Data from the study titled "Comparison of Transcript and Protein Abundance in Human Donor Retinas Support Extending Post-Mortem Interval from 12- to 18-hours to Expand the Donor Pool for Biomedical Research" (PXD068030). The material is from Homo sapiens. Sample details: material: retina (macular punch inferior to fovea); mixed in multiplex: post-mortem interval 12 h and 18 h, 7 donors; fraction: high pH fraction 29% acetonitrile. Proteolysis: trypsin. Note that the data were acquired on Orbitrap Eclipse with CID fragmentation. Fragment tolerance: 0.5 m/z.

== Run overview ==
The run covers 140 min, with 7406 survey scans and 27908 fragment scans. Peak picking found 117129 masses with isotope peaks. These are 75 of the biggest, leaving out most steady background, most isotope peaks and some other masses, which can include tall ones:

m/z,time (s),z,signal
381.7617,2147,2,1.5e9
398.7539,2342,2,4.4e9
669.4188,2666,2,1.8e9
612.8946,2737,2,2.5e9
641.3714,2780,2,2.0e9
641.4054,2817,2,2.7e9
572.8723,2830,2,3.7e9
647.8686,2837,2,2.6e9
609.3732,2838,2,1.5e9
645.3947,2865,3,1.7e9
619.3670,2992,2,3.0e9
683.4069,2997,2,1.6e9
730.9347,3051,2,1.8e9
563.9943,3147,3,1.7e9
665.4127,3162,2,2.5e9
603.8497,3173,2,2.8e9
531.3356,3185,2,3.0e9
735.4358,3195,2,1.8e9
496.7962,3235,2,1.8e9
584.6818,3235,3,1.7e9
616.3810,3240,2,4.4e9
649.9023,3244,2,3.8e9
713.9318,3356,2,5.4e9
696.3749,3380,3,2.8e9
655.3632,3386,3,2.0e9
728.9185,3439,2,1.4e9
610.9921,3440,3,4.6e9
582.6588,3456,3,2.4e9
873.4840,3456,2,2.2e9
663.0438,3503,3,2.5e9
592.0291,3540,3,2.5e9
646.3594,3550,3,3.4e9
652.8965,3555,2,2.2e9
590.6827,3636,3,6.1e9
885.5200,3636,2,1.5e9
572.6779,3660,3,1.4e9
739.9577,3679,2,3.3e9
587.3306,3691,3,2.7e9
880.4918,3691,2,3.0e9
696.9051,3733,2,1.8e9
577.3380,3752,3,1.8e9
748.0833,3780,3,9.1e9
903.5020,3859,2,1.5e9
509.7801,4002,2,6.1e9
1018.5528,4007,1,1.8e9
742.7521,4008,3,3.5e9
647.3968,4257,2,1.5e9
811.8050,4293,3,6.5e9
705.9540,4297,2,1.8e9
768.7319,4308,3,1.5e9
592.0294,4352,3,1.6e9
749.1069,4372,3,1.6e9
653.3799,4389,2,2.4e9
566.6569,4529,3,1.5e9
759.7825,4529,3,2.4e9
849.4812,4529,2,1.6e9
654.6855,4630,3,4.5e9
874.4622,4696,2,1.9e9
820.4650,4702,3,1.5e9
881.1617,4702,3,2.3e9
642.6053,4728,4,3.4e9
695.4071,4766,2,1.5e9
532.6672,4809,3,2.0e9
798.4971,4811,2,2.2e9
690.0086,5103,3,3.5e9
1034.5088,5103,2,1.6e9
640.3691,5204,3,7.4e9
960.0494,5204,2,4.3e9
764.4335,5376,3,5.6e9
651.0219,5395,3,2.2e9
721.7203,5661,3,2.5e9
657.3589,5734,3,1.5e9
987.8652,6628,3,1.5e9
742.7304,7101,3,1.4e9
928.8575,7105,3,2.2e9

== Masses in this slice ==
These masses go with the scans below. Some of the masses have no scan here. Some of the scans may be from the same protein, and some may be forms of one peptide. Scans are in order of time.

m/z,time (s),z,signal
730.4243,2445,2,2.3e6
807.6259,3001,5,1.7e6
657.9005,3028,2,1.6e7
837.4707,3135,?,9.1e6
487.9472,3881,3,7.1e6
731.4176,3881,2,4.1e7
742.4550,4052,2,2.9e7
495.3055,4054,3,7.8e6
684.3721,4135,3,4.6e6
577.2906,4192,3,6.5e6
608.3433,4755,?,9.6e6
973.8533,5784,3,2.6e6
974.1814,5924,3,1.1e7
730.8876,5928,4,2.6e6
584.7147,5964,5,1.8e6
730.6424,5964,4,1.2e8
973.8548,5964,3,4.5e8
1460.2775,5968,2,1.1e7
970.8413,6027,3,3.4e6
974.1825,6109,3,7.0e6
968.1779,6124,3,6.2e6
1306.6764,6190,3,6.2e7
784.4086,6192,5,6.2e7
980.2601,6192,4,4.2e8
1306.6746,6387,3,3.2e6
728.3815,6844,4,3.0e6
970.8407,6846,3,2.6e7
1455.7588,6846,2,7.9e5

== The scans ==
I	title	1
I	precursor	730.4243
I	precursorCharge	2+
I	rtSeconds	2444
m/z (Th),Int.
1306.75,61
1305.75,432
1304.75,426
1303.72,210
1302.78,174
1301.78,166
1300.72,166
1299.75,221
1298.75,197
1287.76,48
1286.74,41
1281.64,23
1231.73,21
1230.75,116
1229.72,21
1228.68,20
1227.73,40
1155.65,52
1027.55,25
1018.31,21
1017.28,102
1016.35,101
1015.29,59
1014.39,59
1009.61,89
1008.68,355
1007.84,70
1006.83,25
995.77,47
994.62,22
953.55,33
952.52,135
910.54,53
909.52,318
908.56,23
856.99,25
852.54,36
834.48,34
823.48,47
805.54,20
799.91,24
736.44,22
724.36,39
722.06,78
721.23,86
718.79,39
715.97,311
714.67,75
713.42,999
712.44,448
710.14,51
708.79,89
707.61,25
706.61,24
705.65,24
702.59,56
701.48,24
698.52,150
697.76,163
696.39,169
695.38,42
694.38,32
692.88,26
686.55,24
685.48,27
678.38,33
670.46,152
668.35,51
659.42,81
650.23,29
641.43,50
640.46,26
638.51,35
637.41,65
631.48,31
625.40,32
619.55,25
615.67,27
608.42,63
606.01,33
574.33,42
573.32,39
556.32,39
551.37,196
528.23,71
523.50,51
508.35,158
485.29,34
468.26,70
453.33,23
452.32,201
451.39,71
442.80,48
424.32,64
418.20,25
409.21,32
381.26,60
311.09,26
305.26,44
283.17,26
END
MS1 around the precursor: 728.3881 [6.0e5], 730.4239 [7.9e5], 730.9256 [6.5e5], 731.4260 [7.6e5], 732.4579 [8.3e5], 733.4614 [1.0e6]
Annotated peaks: a1 (424.32), y1 (451.39), b1 (452.32), b1 iso1 (453.33), y2 (508.35), b2 (551.37), b3 (608.42), y3 (637.41), y3 iso1 (638.51), precursor-H2O++ (721.23), y4 (724.36), b4 (736.44), b5-H2O (805.54), b5 (823.48), y5-H2O (834.48), y5 (852.54), y6 (909.52), y6 iso1 (910.54), b6 (952.52), b6 iso1 (953.55), y7 (1008.68)
Best match: [TMTpro]-FVGQSEGK[TMTpro]
Match probability: 99%
Other candidates: none
Protein: SAFB-like transcription modulator (SLTM, Q9NWH9)

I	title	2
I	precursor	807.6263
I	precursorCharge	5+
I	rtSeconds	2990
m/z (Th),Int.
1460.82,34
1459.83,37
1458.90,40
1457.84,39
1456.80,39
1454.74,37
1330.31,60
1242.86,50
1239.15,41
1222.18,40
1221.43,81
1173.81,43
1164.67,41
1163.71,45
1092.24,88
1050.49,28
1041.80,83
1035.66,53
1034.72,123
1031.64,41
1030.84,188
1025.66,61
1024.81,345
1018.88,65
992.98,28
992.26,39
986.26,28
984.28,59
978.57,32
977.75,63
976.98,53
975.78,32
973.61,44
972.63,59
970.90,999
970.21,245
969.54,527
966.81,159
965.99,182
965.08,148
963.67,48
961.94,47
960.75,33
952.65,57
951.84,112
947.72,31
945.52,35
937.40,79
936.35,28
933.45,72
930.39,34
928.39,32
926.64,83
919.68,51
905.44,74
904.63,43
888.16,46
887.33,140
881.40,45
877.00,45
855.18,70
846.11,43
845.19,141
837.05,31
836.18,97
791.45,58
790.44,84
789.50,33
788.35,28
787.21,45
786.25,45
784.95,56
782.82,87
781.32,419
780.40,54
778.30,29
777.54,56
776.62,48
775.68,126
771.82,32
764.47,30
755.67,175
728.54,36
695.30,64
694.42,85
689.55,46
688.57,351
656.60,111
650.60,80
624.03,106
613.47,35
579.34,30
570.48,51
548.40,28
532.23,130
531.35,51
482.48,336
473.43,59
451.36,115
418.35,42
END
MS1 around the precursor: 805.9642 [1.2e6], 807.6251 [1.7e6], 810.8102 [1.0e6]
Annotated peaks: b1 (418.35), b3++ (482.48), b2 (531.35), b6++ (624.03), b7++ (688.57), y3 (694.42), y14+++ (782.82), y4-H2O (790.44), b10++ (845.19), y17+++ (887.33), b11++ (926.64), y5 (945.52), b3 (963.67), y21+++ (1024.81), b19+++ (1030.84), b13++ (1034.72), y12++ (1041.80), y13++ (1092.24), b16++ (1221.43), y17++ (1330.31)
Best match: [TMTpro]-LLK[TMTpro]PGEEPSEYTDEEDTK[TMTpro]DHNK[TMTpro]QD
Match probability: 99%
Other candidates: none
Protein: Membrane-associated progesterone receptor component 2 (PGRMC2, O15173)

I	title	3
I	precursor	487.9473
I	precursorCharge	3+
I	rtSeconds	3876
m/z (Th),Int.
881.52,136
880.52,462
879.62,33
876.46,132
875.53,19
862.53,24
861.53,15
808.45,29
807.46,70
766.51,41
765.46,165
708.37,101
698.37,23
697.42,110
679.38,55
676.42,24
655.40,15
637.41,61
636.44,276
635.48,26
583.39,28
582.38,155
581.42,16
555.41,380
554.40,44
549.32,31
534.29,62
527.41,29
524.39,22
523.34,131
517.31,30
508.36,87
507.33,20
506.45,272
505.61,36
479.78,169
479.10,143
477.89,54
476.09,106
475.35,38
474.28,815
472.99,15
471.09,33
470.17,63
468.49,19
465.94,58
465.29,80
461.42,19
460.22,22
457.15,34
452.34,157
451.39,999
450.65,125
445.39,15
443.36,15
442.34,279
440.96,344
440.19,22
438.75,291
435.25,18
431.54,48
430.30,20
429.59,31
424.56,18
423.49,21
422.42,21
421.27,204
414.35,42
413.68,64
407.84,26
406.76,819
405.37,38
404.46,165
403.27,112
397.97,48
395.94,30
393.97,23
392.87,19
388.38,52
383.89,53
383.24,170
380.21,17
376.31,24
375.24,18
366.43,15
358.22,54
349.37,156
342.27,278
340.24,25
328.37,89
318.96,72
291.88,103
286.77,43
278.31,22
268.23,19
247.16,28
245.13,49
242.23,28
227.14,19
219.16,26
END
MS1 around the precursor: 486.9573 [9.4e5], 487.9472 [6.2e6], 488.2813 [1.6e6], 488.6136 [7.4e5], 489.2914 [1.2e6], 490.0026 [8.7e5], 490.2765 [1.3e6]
Annotated peaks: y2++ (291.88), y3++ (349.37), b1 (376.31), b4++ (383.24), b5++ (440.96), y1 (451.39), y1 iso1 (452.34), b6++ (506.45), b2 (523.34), b2 iso1 (524.39), y2 (582.38), y2 iso1 (583.39), b3 (636.44), b3 iso1 (637.41), y3-H2O (679.38), y3 (697.42), y3 iso1 (698.37), b4 (765.46), b4 iso1 (766.51), b5-H2O (862.53), b5 (880.52), b5 iso1 (881.52)
Best match: [TMTpro]-AFLEDMK[TMTpro]
Match probability: 99%
Other candidates: none
Protein: THUMP domain-containing protein 1 (THUMPD1, Q9NXG2)

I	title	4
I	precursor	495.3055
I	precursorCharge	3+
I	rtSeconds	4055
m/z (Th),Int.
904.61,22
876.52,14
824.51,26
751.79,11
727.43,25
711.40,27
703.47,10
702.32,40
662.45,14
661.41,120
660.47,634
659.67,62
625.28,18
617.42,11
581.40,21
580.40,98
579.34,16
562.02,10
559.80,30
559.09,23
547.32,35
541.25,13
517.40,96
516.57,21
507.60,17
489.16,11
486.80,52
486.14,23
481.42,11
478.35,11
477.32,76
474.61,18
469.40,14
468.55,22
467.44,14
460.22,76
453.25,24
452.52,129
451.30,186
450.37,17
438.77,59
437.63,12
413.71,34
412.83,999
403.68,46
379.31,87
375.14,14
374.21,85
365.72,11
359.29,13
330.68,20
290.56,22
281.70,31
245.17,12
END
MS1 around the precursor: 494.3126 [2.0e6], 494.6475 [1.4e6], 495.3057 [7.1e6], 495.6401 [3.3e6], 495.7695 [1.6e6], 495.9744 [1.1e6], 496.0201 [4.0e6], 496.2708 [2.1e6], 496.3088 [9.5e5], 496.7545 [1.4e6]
Annotated peaks: b4++ (379.31), y4++ (412.83), y1 (451.30), b2 (547.32), y2 (580.40), y2 iso1 (581.40), b3 (660.47), b3 iso1 (661.41), y3 (727.43), y4 (824.51), b5 (904.61)
Best match: [TMTpro]-EILPFEK[TMTpro]
Match probability: 98%
Other candidates: none
Protein: SAFB-like transcription modulator (SLTM, Q9NWH9)

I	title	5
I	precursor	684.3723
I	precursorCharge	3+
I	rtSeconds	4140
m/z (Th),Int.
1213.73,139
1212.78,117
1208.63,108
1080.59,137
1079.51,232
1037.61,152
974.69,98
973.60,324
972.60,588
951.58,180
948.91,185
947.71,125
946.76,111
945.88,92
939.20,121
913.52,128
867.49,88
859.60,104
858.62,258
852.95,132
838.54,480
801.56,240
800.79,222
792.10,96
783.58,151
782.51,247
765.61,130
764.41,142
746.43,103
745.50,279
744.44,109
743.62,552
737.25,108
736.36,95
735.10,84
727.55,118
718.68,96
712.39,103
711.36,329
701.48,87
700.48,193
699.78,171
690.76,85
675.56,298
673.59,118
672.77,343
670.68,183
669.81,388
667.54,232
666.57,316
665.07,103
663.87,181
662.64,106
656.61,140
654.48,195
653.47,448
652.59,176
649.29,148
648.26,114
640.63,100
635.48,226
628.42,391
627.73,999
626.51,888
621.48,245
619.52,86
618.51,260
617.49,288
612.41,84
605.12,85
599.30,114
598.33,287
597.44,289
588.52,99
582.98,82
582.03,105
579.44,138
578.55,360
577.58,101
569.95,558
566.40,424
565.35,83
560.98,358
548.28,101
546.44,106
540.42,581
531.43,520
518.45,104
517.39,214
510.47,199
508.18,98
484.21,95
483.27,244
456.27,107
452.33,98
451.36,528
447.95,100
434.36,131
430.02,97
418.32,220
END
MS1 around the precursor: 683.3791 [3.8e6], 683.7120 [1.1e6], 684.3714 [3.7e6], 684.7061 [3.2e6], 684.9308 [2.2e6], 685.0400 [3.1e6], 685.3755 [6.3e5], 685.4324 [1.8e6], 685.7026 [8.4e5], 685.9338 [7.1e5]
Annotated peaks: b1 (418.32), y8++ (434.36), y4 (483.27), y4 iso1 (484.21), b2 (517.39), y10++ (540.42), y11++ (597.44), b9++ (621.48), y6 (711.36), y6 iso1 (712.39), b11++ or b4-H2O (727.55), b4 (745.50), b4 iso1 (746.43), b5 (858.62), b5 iso1 (859.60), y8 (867.49), b15++ (939.20), b6 (972.60), b6 iso1 (973.60), y10 (1079.51), y10 iso1 (1080.59)
Best match: [TMTpro]-IVPMLNPDGVIN[Deamidated]GNHR
Match probability: 95%
Other candidates: none
Protein: Cytosolic carboxypeptidase 1 (AGTPBP1, Q9UPW5)

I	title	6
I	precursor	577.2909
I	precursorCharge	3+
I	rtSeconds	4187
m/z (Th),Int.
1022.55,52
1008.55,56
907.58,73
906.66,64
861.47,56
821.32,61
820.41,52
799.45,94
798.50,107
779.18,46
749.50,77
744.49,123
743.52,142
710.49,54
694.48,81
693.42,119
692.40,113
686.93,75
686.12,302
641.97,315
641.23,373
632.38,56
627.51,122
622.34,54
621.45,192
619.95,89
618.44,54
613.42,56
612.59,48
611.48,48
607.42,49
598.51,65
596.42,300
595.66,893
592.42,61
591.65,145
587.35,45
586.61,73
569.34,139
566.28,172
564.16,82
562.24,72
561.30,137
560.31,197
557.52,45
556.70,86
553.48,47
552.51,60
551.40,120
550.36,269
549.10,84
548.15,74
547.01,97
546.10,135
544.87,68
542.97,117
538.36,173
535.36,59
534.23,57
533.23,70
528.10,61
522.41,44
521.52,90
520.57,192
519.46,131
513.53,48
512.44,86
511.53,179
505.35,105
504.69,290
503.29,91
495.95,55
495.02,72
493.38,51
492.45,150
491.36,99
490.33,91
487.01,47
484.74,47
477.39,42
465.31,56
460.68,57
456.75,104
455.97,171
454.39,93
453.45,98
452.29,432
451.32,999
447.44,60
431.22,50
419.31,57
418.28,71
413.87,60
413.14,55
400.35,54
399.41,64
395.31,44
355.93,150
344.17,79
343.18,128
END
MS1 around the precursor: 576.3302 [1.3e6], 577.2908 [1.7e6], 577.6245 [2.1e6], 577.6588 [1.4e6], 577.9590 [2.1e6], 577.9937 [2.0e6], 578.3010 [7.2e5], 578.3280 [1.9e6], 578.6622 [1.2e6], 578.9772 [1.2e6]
Annotated peaks: y3 (343.18), y4 (490.33), y5-NH3 (560.31), y6 (692.40), y7 (820.41)
Best match: [TMTpro]-M[Oxidation]VDMLQDSFPAR
Match probability: 50%
Other candidates: [TMTpro]-MVDM[Oxidation]LQDSFPAR (40%)
Protein: Retinaldehyde-binding protein 1 (RLBP1, P12271)

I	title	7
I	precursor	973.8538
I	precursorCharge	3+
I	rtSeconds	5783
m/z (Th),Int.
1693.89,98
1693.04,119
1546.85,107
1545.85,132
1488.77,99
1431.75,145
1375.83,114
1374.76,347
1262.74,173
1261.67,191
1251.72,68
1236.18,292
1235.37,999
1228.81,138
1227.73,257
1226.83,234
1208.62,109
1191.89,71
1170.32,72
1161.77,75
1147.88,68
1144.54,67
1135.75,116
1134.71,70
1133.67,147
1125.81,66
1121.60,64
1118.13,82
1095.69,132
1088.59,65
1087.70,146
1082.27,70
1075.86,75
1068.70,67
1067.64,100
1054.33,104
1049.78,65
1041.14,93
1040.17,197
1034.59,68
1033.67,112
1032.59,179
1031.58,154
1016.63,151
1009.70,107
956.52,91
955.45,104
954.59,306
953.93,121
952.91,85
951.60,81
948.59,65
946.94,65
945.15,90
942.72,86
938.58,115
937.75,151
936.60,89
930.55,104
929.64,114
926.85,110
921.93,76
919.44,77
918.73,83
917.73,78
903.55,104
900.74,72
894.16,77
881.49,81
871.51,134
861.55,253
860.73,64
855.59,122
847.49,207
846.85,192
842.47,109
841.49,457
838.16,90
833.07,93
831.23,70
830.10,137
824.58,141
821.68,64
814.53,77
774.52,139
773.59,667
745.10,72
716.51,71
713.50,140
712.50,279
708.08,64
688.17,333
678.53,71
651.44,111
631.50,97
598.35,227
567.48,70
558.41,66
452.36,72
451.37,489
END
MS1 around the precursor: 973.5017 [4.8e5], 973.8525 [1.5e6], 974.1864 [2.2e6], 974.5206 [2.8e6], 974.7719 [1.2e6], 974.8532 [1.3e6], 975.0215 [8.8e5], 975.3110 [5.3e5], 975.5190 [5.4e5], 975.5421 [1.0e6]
Annotated peaks: y1 (451.37), y1 iso1 (452.36), y2 (598.35), b9++ (688.17), y3 (712.50), y3 iso1 (713.50), y9++ (716.51), b10++ (745.10), y10++ or b11++ (773.59), y11++ (830.10), b12-H2O++ (838.16), y4 (841.49), y4 iso1 (842.47), y12++ (894.16), b5 (903.55), y5-H2O (936.60), y5 (954.59), y5 iso1 (955.45), b6 (1032.59), b6 iso1 (1033.67), b15++ (1040.17), y6 (1067.64), y6 iso1 (1068.70), b16-H2O++ (1095.69), y16-H2O++ (1121.60), b7 (1133.67), b7 iso1 (1134.71), b17++ (1161.77), y7 (1227.73), y7 iso1 (1228.81), b18++ (1235.37), y18++ (1251.72), b8 (1261.67), b8 iso1 (1262.74), y8 or b9 (1374.76), y9 (1431.75), b10 (1488.77), y10 or b11 (1545.85), b12 (1693.04), b12 iso1 (1693.89)
Best match: [TMTpro]-LLENEETQINGFC[Carbamidomethyl]IIENFK[TMTpro]
Match probability: 99%
Other candidates: none
Protein: Retinaldehyde-binding protein 1 (RLBP1, P12271)

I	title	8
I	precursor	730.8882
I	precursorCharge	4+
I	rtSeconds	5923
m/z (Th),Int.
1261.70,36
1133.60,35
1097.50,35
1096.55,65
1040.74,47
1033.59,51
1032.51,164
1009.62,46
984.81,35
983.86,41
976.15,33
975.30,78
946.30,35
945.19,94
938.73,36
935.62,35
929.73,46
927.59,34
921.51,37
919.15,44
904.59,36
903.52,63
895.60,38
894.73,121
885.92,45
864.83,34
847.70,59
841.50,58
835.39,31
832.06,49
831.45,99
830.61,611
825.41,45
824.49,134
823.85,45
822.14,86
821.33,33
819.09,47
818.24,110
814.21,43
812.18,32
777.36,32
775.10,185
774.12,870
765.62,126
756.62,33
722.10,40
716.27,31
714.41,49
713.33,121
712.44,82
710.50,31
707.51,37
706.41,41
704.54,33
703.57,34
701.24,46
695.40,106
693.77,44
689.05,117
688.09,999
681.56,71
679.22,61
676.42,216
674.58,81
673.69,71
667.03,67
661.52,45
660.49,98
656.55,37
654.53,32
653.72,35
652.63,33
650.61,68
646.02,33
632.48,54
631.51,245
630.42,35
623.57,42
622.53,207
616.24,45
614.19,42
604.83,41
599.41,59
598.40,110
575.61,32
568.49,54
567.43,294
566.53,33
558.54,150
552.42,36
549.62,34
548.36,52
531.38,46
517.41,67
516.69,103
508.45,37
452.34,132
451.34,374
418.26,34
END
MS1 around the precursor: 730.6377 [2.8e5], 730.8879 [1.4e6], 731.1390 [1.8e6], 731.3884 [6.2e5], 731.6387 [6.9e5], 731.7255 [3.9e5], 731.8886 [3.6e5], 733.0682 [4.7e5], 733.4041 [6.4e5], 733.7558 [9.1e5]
Relative to scan 7, the neutral mass is about 0.98 Da heavier. Shared peaks include scan 7's b6, b7, b8, b9++, y1, y2, y3 and y4.
Annotated peaks: b1 (418.26), y1 (451.34), y1 iso1 (452.34), b2 (531.38), b7++ (567.43), y2 (598.40), b8++ (631.51), b3 (660.49), b3 iso1 (661.52), b9++ (688.09), y3-NH3 (695.40), y3 (712.44), y10++ or b11++ (774.12), y4-NH3 (824.49), y4-NH3 iso1 (825.41), y11++ (830.61), y4 (841.50), y12++ (894.73), b5 (903.52), b5 iso1 (904.59), y13++ (945.19), b6 (1032.51), b6 iso1 (1033.59), b7 (1133.60), b8 (1261.70)
Best match: [TMTpro]-LLENEETQIN[Deamidated]GFC[Carbamidomethyl]IIENFK[TMTpro]
Match probability: 90%
Other candidates: none
Protein: Retinaldehyde-binding protein 1 (RLBP1, P12271)

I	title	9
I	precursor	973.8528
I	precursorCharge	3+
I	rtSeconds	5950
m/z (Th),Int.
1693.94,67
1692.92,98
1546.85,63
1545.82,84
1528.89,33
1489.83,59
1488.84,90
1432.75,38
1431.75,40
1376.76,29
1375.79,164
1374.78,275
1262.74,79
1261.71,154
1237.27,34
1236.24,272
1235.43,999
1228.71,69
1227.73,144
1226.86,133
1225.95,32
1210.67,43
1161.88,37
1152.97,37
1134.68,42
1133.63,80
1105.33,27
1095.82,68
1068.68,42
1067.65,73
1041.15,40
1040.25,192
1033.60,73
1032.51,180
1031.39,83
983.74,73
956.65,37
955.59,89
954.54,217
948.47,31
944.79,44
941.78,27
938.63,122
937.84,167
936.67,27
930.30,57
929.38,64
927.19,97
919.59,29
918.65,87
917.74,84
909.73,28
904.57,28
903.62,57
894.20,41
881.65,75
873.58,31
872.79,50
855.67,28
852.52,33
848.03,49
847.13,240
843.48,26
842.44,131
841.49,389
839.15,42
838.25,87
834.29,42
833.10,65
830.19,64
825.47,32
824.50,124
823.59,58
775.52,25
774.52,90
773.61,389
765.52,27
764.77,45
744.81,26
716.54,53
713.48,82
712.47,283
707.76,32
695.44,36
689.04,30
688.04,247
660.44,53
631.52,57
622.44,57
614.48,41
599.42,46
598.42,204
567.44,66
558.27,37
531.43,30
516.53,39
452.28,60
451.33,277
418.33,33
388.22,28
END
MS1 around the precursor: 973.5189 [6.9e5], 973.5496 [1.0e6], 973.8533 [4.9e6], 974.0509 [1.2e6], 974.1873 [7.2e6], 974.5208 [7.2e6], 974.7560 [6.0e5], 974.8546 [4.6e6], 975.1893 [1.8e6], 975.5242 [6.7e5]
The same precursor as scan 7, but 3 min later. The peaks in common include scan 7's y4, y5, y6, y7, y9, y9++, y11++ and y12++.
Annotated peaks: b1 (418.33), y1 (451.33), y1 iso1 (452.28), b2 (531.43), y2 (598.42), y2 iso1 (599.42), b3 (660.44), b9++ or y8++ (688.04), y3-NH3 (695.44), y3 (712.47), y3 iso1 (713.48), y9++ (716.54), y10++ or b11++ (773.61), y4-H2O (823.59), y4-NH3 (824.50), y4-NH3 iso1 (825.47), y11++ (830.19), b12-H2O++ (838.25), y4 (841.49), y4 iso1 (842.44), b12++ (847.13), y12++ (894.20), b5 (903.62), b5 iso1 (904.57), b13++ (927.19), y5 (954.54), y5 iso1 (955.59), b6 (1032.51), b6 iso1 (1033.60), b15++ (1040.25), y6 (1067.65), y6 iso1 (1068.68), b7 (1133.63), b7 iso1 (1134.68), y7-NH3 (1210.67), y7 (1227.73), y7 iso1 (1228.71), b18++ (1235.43), b8 (1261.71), b8 iso1 (1262.74), y8 or b9 (1374.78), y9 (1431.75), y9 iso1 (1432.75), b10 (1488.84), b10 iso1 (1489.83), y10 or b11 (1545.82), b12 (1692.92), b12 iso1 (1693.94)
Best match: [TMTpro]-LLENEETQINGFC[Carbamidomethyl]IIENFK[TMTpro]
Match probability: 99%
Other candidates: none
Protein: Retinaldehyde-binding protein 1 (RLBP1, P12271)

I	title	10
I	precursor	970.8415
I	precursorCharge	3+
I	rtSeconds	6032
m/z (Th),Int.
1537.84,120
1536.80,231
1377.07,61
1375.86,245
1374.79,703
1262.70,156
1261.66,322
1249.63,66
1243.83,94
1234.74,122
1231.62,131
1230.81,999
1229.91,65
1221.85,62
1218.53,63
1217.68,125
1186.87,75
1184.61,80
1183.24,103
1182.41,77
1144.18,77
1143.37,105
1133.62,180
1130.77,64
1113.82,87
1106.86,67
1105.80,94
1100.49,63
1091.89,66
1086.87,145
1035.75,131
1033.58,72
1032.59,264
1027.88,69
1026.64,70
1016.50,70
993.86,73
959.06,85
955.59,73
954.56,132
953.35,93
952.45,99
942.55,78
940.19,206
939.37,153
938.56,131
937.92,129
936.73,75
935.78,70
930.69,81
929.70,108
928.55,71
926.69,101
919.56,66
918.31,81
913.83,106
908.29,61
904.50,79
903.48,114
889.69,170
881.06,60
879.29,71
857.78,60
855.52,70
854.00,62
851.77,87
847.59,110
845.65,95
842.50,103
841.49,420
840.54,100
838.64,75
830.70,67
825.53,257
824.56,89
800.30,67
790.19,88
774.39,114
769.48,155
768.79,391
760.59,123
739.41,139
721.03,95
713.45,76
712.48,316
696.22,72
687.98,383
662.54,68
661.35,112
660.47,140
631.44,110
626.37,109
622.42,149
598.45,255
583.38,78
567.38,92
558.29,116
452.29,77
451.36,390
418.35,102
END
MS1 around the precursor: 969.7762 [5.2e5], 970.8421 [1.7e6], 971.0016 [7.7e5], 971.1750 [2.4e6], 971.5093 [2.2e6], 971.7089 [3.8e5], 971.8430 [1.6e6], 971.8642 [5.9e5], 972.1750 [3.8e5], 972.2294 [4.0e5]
Relative to scan 9, this peptide measures about 9.03 Da lighter. Shared peaks include scan 9's b6, b7, b8, y1, y2, y3, y4 and y5. Moved by the same mass, divided by the ion's charge: scan 9's b15++ to 1035.75, b18++ to 1230.81, y11++ to 825.53, y12++ to 889.69.
Annotated peaks: b1 (418.35), y1 (451.36), y1 iso1 (452.29), y2 (598.45), b3 (660.47), b9++ (687.98), y3 (712.48), y3 iso1 (713.45), y10++ (768.79), b4 (774.39), y11++ (825.53), y4 (841.49), y4 iso1 (842.50), y12++ (889.69), b5 (903.48), b5 iso1 (904.50), y13++ (940.19), y5 (954.56), y5 iso1 (955.59), b15-H2O++ (1026.64), b6 (1032.59), b6 iso1 (1033.58), b15++ (1035.75), b7 (1133.62), b18++ (1230.81), b8 (1261.66), b8 iso1 (1262.70), b9 (1374.79), b9 iso1 (1375.86), y10 (1536.80), y10 iso1 (1537.84)
Best match: [TMTpro]-LLENEETQINGFC[Trioxidation]IIENFK[TMTpro]
Match probability: 85%
Other candidates: none
Protein: Retinaldehyde-binding protein 1 (RLBP1, P12271)

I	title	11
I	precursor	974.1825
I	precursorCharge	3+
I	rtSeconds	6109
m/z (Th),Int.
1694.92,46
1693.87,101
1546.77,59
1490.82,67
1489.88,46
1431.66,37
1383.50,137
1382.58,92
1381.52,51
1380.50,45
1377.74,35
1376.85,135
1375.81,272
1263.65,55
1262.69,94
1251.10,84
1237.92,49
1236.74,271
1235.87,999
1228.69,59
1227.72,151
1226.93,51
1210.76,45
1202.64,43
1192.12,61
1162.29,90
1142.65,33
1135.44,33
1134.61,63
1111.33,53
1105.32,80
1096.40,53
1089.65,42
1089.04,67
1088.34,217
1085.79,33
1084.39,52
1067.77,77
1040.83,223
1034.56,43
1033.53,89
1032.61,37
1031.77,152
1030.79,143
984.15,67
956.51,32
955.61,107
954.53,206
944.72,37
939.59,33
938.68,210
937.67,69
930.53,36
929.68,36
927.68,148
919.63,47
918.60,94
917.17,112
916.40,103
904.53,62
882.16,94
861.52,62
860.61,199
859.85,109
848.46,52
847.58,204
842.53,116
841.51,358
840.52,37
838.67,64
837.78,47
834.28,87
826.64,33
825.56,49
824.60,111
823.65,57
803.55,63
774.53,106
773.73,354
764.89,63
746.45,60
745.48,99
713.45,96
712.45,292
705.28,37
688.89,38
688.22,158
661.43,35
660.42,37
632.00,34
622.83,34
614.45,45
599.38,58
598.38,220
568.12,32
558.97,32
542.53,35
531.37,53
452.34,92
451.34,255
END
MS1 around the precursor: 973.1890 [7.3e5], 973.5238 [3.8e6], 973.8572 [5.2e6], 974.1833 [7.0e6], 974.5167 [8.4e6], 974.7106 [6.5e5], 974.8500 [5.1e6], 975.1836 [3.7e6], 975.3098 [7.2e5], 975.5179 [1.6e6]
The same neutral mass as scan 8, in a different charge state, but 3 min later. A modification may sit on another residue here, which would move the fragments between the two sites. The peaks in common include that scan's b2, b3, y1, y2, y3, y4 and y13++.
Annotated peaks: y1 (451.34), y1 iso1 (452.34), b2 (531.37), y2 (598.38), y2 iso1 (599.38), b3 (660.42), b9++ or y8++ (688.22), y3 (712.45), y3 iso1 (713.45), b10++ (745.48), y10++ or b11++ (773.73), y4 (841.51), y4 iso1 (842.53), b12++ (847.58), b5 (904.53), b13-H2O++ (918.60), b13++ (927.68), y13++ (944.72), y5 (954.53), y5 iso1 (955.61), b14++ (984.15), b15-H2O++ (1031.77), b6 (1033.53), b6 iso1 (1034.56), b15++ (1040.83), y6 (1067.77), b7 (1134.61), b7 iso1 (1135.44), b17++ (1162.29), y7 (1227.72), y7 iso1 (1228.69), b18++ (1235.87), b8 (1262.69), b8 iso1 (1263.65), b9 (1375.81), b9 iso1 (1376.85), b10 (1489.88), b11 (1546.77), b12 (1693.87), b12 iso1 (1694.92)
Best match: [TMTpro]-LLEN[Deamidated]EETQINGFC[Carbamidomethyl]IIENFK[TMTpro]
Match probability: 80%
Other candidates: none
Protein: Retinaldehyde-binding protein 1 (RLBP1, P12271), if the peptide is right

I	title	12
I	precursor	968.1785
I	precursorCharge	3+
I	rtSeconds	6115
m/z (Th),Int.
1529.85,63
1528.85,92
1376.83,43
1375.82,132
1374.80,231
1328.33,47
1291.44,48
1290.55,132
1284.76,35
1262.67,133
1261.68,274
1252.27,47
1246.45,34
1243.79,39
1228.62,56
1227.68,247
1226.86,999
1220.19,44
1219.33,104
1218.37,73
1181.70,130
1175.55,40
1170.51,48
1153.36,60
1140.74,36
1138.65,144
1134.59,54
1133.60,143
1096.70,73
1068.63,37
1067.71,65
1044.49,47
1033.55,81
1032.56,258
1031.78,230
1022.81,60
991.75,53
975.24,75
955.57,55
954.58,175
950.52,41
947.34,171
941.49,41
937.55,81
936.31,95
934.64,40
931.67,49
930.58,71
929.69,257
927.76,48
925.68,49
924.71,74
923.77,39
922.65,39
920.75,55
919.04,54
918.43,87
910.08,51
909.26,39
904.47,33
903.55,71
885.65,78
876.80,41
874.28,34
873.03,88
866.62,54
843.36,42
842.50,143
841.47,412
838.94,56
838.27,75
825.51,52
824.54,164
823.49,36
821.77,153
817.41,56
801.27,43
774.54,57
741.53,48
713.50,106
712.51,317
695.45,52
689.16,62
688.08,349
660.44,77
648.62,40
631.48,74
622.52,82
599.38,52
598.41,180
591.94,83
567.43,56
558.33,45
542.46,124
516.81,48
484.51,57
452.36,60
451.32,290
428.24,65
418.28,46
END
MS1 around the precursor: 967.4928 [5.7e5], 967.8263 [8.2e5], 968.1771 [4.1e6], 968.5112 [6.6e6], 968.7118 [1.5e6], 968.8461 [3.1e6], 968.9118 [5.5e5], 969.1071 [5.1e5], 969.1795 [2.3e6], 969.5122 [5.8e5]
Against scan 9, this peptide measures about 17.02 Da lighter. Shared peaks include that scan's b8, y1, y2, y3, y4, y5, y6 and y7. Moved by the same mass, divided by the ion's charge: scan 9's b13++ to 918.43, b15++ to 1031.78, b18++ to 1226.86, y11++ to 821.77.
Annotated peaks: b1 (418.28), y1 (451.32), y1 iso1 (452.36), y2 (598.41), y2 iso1 (599.38), b3 (660.44), b9++ (688.08), y3-NH3 (695.45), y3 (712.51), y3 iso1 (713.50), b4 (774.54), y11++ (821.77), y4-H2O (823.49), y4-NH3 (824.54), y4-NH3 iso1 (825.51), y4 (841.47), y4 iso1 (842.50), b5 (903.55), b5 iso1 (904.47), b13++ (918.43), y13++ (936.31), y5 (954.58), y5 iso1 (955.57), b15++ (1031.78), b6 (1032.56), b6 iso1 (1033.55), y6 (1067.71), y6 iso1 (1068.63), b7 (1133.60), b7 iso1 (1134.59), b18++ (1226.86), y7 (1227.68), y7 iso1 (1228.62), b8 (1261.68), b8 iso1 (1262.67), y8 or b9 (1374.80), y10 or b11 (1528.85)
Best match: [TMTpro]-LLENEETQIN[Ammonia-loss]GFC[Carbamidomethyl]IIENFK[TMTpro]
Match probability: 65%
Other candidates: none
Protein: Retinaldehyde-binding protein 1 (RLBP1, P12271), if the peptide is right

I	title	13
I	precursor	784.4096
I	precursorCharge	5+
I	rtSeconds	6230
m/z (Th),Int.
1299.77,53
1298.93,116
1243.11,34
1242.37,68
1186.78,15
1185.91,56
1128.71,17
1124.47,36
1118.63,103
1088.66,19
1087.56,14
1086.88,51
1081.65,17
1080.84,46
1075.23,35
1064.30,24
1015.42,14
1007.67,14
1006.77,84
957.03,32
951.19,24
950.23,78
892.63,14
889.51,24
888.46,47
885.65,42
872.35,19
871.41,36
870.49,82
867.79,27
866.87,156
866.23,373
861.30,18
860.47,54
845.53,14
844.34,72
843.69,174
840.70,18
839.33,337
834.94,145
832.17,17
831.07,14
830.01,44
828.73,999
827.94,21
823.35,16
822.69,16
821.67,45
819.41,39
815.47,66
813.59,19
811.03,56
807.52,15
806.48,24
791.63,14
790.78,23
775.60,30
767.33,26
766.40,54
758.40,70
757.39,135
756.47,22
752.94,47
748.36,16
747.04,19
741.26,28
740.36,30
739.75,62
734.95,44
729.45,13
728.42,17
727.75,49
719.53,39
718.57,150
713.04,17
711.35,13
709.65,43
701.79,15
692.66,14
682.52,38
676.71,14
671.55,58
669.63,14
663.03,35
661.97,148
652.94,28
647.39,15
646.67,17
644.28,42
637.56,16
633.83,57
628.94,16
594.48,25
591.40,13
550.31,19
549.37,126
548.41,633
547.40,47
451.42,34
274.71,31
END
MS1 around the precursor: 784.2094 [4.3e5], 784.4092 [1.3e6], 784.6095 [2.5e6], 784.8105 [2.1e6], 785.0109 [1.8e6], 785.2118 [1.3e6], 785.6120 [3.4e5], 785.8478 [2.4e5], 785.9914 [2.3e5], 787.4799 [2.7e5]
Annotated peaks: y1 (451.42), y2 (548.41), y2 iso1 (549.37), y10++ (661.97), y11++ (718.57), y5 (819.41), b15++ (1006.77), y17++ (1075.23), b20++ (1298.93)
Best match: [TMTpro]-VFVHGDDLSGFYQEIDENILPSDFGGTLPK[TMTpro]
Match probability: 99%
Other candidates: none
Protein: Retinaldehyde-binding protein 1 (RLBP1, P12271)

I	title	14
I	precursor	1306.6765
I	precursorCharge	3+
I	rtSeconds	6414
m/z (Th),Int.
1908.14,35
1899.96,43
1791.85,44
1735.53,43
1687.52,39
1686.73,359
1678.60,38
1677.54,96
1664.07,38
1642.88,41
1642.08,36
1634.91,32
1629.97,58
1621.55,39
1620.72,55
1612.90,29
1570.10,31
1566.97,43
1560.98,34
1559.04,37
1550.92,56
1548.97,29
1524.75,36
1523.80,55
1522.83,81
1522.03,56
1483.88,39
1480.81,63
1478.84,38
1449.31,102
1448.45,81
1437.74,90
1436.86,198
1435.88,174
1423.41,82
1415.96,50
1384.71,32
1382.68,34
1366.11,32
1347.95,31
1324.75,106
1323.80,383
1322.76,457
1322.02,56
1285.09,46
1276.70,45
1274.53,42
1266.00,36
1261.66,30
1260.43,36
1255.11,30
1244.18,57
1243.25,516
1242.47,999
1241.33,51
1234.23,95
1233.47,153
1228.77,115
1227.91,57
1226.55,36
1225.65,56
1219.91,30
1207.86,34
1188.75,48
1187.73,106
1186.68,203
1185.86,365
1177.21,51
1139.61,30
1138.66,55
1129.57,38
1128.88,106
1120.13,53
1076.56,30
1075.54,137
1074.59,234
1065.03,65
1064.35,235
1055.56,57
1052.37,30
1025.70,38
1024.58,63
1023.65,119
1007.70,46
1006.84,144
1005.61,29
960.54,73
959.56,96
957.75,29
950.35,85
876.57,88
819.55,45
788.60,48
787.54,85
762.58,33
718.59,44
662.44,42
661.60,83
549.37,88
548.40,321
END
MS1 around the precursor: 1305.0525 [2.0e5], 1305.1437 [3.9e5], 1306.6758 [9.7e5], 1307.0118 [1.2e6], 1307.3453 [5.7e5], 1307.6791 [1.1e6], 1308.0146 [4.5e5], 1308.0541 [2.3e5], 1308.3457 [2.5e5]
Same neutral mass as scan 13, in a different charge state, but 3 min later. The peaks in common include that scan's b15++, y2 and y5.
Annotated peaks: y2 (548.40), y2 iso1 (549.37), y3 (661.60), y3 iso1 (662.44), y4 (762.58), b4 (787.54), b4 iso1 (788.60), y5 (819.55), y6 (876.57), b14++ (950.35), b6 (959.56), b6 iso1 (960.54), y7-H2O (1005.61), b15++ (1006.84), y7 (1023.65), y7 iso1 (1024.58), b16++ (1064.35), b7 (1074.59), b7 iso1 (1075.54), b17++ (1128.88), y8 (1138.66), y8 iso1 (1139.61), b18++ (1185.86), y9 (1225.65), y9 iso1 (1226.55), b19-H2O++ or b19-NH3++ (1233.47), b19++ (1242.47), y10 (1322.76), y10 iso1 (1323.80), y11 (1435.88), b23++ (1448.45), b11 (1478.84), y12 (1548.97), y27++ (1634.91)
Best match: [TMTpro]-VFVHGDDLSGFYQEIDENILPSDFGGTLPK[TMTpro]
Match probability: 99%
Other candidates: none
Protein: Retinaldehyde-binding protein 1 (RLBP1, P12271)

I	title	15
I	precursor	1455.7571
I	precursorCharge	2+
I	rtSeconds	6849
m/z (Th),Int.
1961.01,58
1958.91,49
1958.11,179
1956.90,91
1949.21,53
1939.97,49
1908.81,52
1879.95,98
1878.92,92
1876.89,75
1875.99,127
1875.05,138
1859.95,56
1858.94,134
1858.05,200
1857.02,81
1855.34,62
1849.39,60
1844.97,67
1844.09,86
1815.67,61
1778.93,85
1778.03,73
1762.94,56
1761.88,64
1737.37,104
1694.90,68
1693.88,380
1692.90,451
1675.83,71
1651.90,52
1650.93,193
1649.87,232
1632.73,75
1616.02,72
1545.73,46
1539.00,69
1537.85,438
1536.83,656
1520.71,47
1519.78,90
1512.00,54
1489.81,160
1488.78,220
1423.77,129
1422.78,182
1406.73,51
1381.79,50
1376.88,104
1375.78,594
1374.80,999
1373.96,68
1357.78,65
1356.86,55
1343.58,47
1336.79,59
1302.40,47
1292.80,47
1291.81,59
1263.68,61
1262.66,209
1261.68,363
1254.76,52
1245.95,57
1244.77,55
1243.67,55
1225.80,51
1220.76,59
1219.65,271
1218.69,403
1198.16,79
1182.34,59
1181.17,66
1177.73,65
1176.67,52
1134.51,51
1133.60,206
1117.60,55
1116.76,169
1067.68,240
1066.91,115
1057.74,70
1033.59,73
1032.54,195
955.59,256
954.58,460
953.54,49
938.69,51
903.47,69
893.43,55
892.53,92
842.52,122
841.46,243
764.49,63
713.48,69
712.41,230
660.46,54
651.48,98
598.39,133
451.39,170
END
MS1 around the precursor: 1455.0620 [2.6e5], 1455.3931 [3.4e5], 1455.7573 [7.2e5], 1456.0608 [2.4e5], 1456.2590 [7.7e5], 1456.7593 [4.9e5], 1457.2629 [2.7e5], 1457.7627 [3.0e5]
Same neutral mass as scan 10, in a different charge state, but 14 min later. Recurring here: that scan's b8, b9, y1, y2, y3, y4, y5 and y10.
Annotated peaks: y1 (451.39), y2 (598.39), b3 (660.46), y3 (712.41), y3 iso1 (713.48), y4 (841.46), y4 iso1 (842.52), b5 (903.47), y5 (954.58), y5 iso1 (955.59), b6 (1032.54), b6 iso1 (1033.59), y6 (1067.68), b7 (1133.60), b7 iso1 (1134.51), y7 (1218.69), y7 iso1 (1219.65), b8-H2O (1243.67), b8-NH3 (1244.77), b8 (1261.68), b8 iso1 (1262.66), b9-H2O (1356.86), b9-NH3 (1357.78), b9 (1374.80), b9 iso1 (1375.78), y9 (1422.78), y9 iso1 (1423.77), b10 (1488.78), b10 iso1 (1489.81), y10-NH3 (1519.78), y10-NH3 iso1 (1520.71), y10 (1536.83), y10 iso1 (1537.85), b11 (1545.73), y11 (1649.87), y11 iso1 (1650.93), b12-NH3 (1675.83), b12 (1692.90), b12 iso1 (1693.88), y12 (1778.03), y12 iso1 (1778.93), y13 (1878.92), y13 iso1 (1879.95), b14-NH3 (1939.97), b14 (1956.90)
Best match: [TMTpro]-LLENEETQINGFC[Trioxidation]IIENFK[TMTpro]
Match probability: 90%
Other candidates: none
Protein: Retinaldehyde-binding protein 1 (RLBP1, P12271)

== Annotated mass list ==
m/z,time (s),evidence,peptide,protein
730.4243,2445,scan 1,[TMTpro]-FVGQSEGK[TMTpro],SLTM
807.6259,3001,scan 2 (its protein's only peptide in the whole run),[TMTpro]-LLK[TMTpro]PGEEPSEYTDEEDTK[TMTpro]DHNK[TMTpro]QD,PGRMC2 (rests on one peptide)
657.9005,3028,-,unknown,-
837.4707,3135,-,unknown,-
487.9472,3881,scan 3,[TMTpro]-AFLEDMK[TMTpro],THUMPD1
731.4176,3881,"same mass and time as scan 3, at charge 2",[TMTpro]-AFLEDMK[TMTpro],THUMPD1
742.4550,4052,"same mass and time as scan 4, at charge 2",[TMTpro]-EILPFEK[TMTpro],SLTM
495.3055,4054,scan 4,[TMTpro]-EILPFEK[TMTpro],SLTM
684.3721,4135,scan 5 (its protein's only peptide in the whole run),[TMTpro]-IVPMLNPDGVIN[Deamidated]GNHR,AGTPBP1 (rests on one peptide)
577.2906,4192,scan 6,[TMTpro]-M[Oxidation]VDMLQDSFPAR (site uncertain),RLBP1
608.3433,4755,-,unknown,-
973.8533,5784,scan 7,[TMTpro]-LLENEETQINGFC[Carbamidomethyl]IIENFK[TMTpro],RLBP1
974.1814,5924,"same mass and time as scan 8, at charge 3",[TMTpro]-LLENEETQIN[Deamidated]GFC[Carbamidomethyl]IIENFK[TMTpro],RLBP1
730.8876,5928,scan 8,[TMTpro]-LLENEETQIN[Deamidated]GFC[Carbamidomethyl]IIENFK[TMTpro],RLBP1
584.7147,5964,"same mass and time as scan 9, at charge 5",[TMTpro]-LLENEETQINGFC[Carbamidomethyl]IIENFK[TMTpro],RLBP1
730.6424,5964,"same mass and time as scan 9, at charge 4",[TMTpro]-LLENEETQINGFC[Carbamidomethyl]IIENFK[TMTpro],RLBP1
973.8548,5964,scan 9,[TMTpro]-LLENEETQINGFC[Carbamidomethyl]IIENFK[TMTpro],RLBP1
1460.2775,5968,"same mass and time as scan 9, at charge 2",[TMTpro]-LLENEETQINGFC[Carbamidomethyl]IIENFK[TMTpro],RLBP1
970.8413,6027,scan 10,[TMTpro]-LLENEETQINGFC[Trioxidation]IIENFK[TMTpro],RLBP1
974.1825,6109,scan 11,[TMTpro]-LLEN[Deamidated]EETQINGFC[Carbamidomethyl]IIENFK[TMTpro] (uncertain),"RLBP1, if the peptide is right"
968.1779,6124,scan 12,[TMTpro]-LLENEETQIN[Ammonia-loss]GFC[Carbamidomethyl]IIENFK[TMTpro] (uncertain),"RLBP1, if the peptide is right"
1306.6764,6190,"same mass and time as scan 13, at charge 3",[TMTpro]-VFVHGDDLSGFYQEIDENILPSDFGGTLPK[TMTpro],RLBP1
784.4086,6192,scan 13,[TMTpro]-VFVHGDDLSGFYQEIDENILPSDFGGTLPK[TMTpro],RLBP1
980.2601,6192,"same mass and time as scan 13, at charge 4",[TMTpro]-VFVHGDDLSGFYQEIDENILPSDFGGTLPK[TMTpro],RLBP1
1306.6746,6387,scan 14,[TMTpro]-VFVHGDDLSGFYQEIDENILPSDFGGTLPK[TMTpro],RLBP1
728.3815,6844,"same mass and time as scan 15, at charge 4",[TMTpro]-LLENEETQINGFC[Trioxidation]IIENFK[TMTpro],RLBP1
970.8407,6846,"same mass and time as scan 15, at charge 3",[TMTpro]-LLENEETQINGFC[Trioxidation]IIENFK[TMTpro],RLBP1
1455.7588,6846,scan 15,[TMTpro]-LLENEETQINGFC[Trioxidation]IIENFK[TMTpro],RLBP1

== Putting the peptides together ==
- Scans 1 and 4: 2 peptides of SAFB-like transcription modulator (SLTM, Q9NWH9). These scans cover residues 603-609 and 796-803 of its 1034 residues.
- Scans 6, 7, 8, 9, 10, 13, 14 and 15: 3 peptides of Retinaldehyde-binding protein 1 (RLBP1, P12271). These scans cover residues 187-205, 223-234 and 266-295 of its 317 residues. Scans 11 and 12 may belong here too.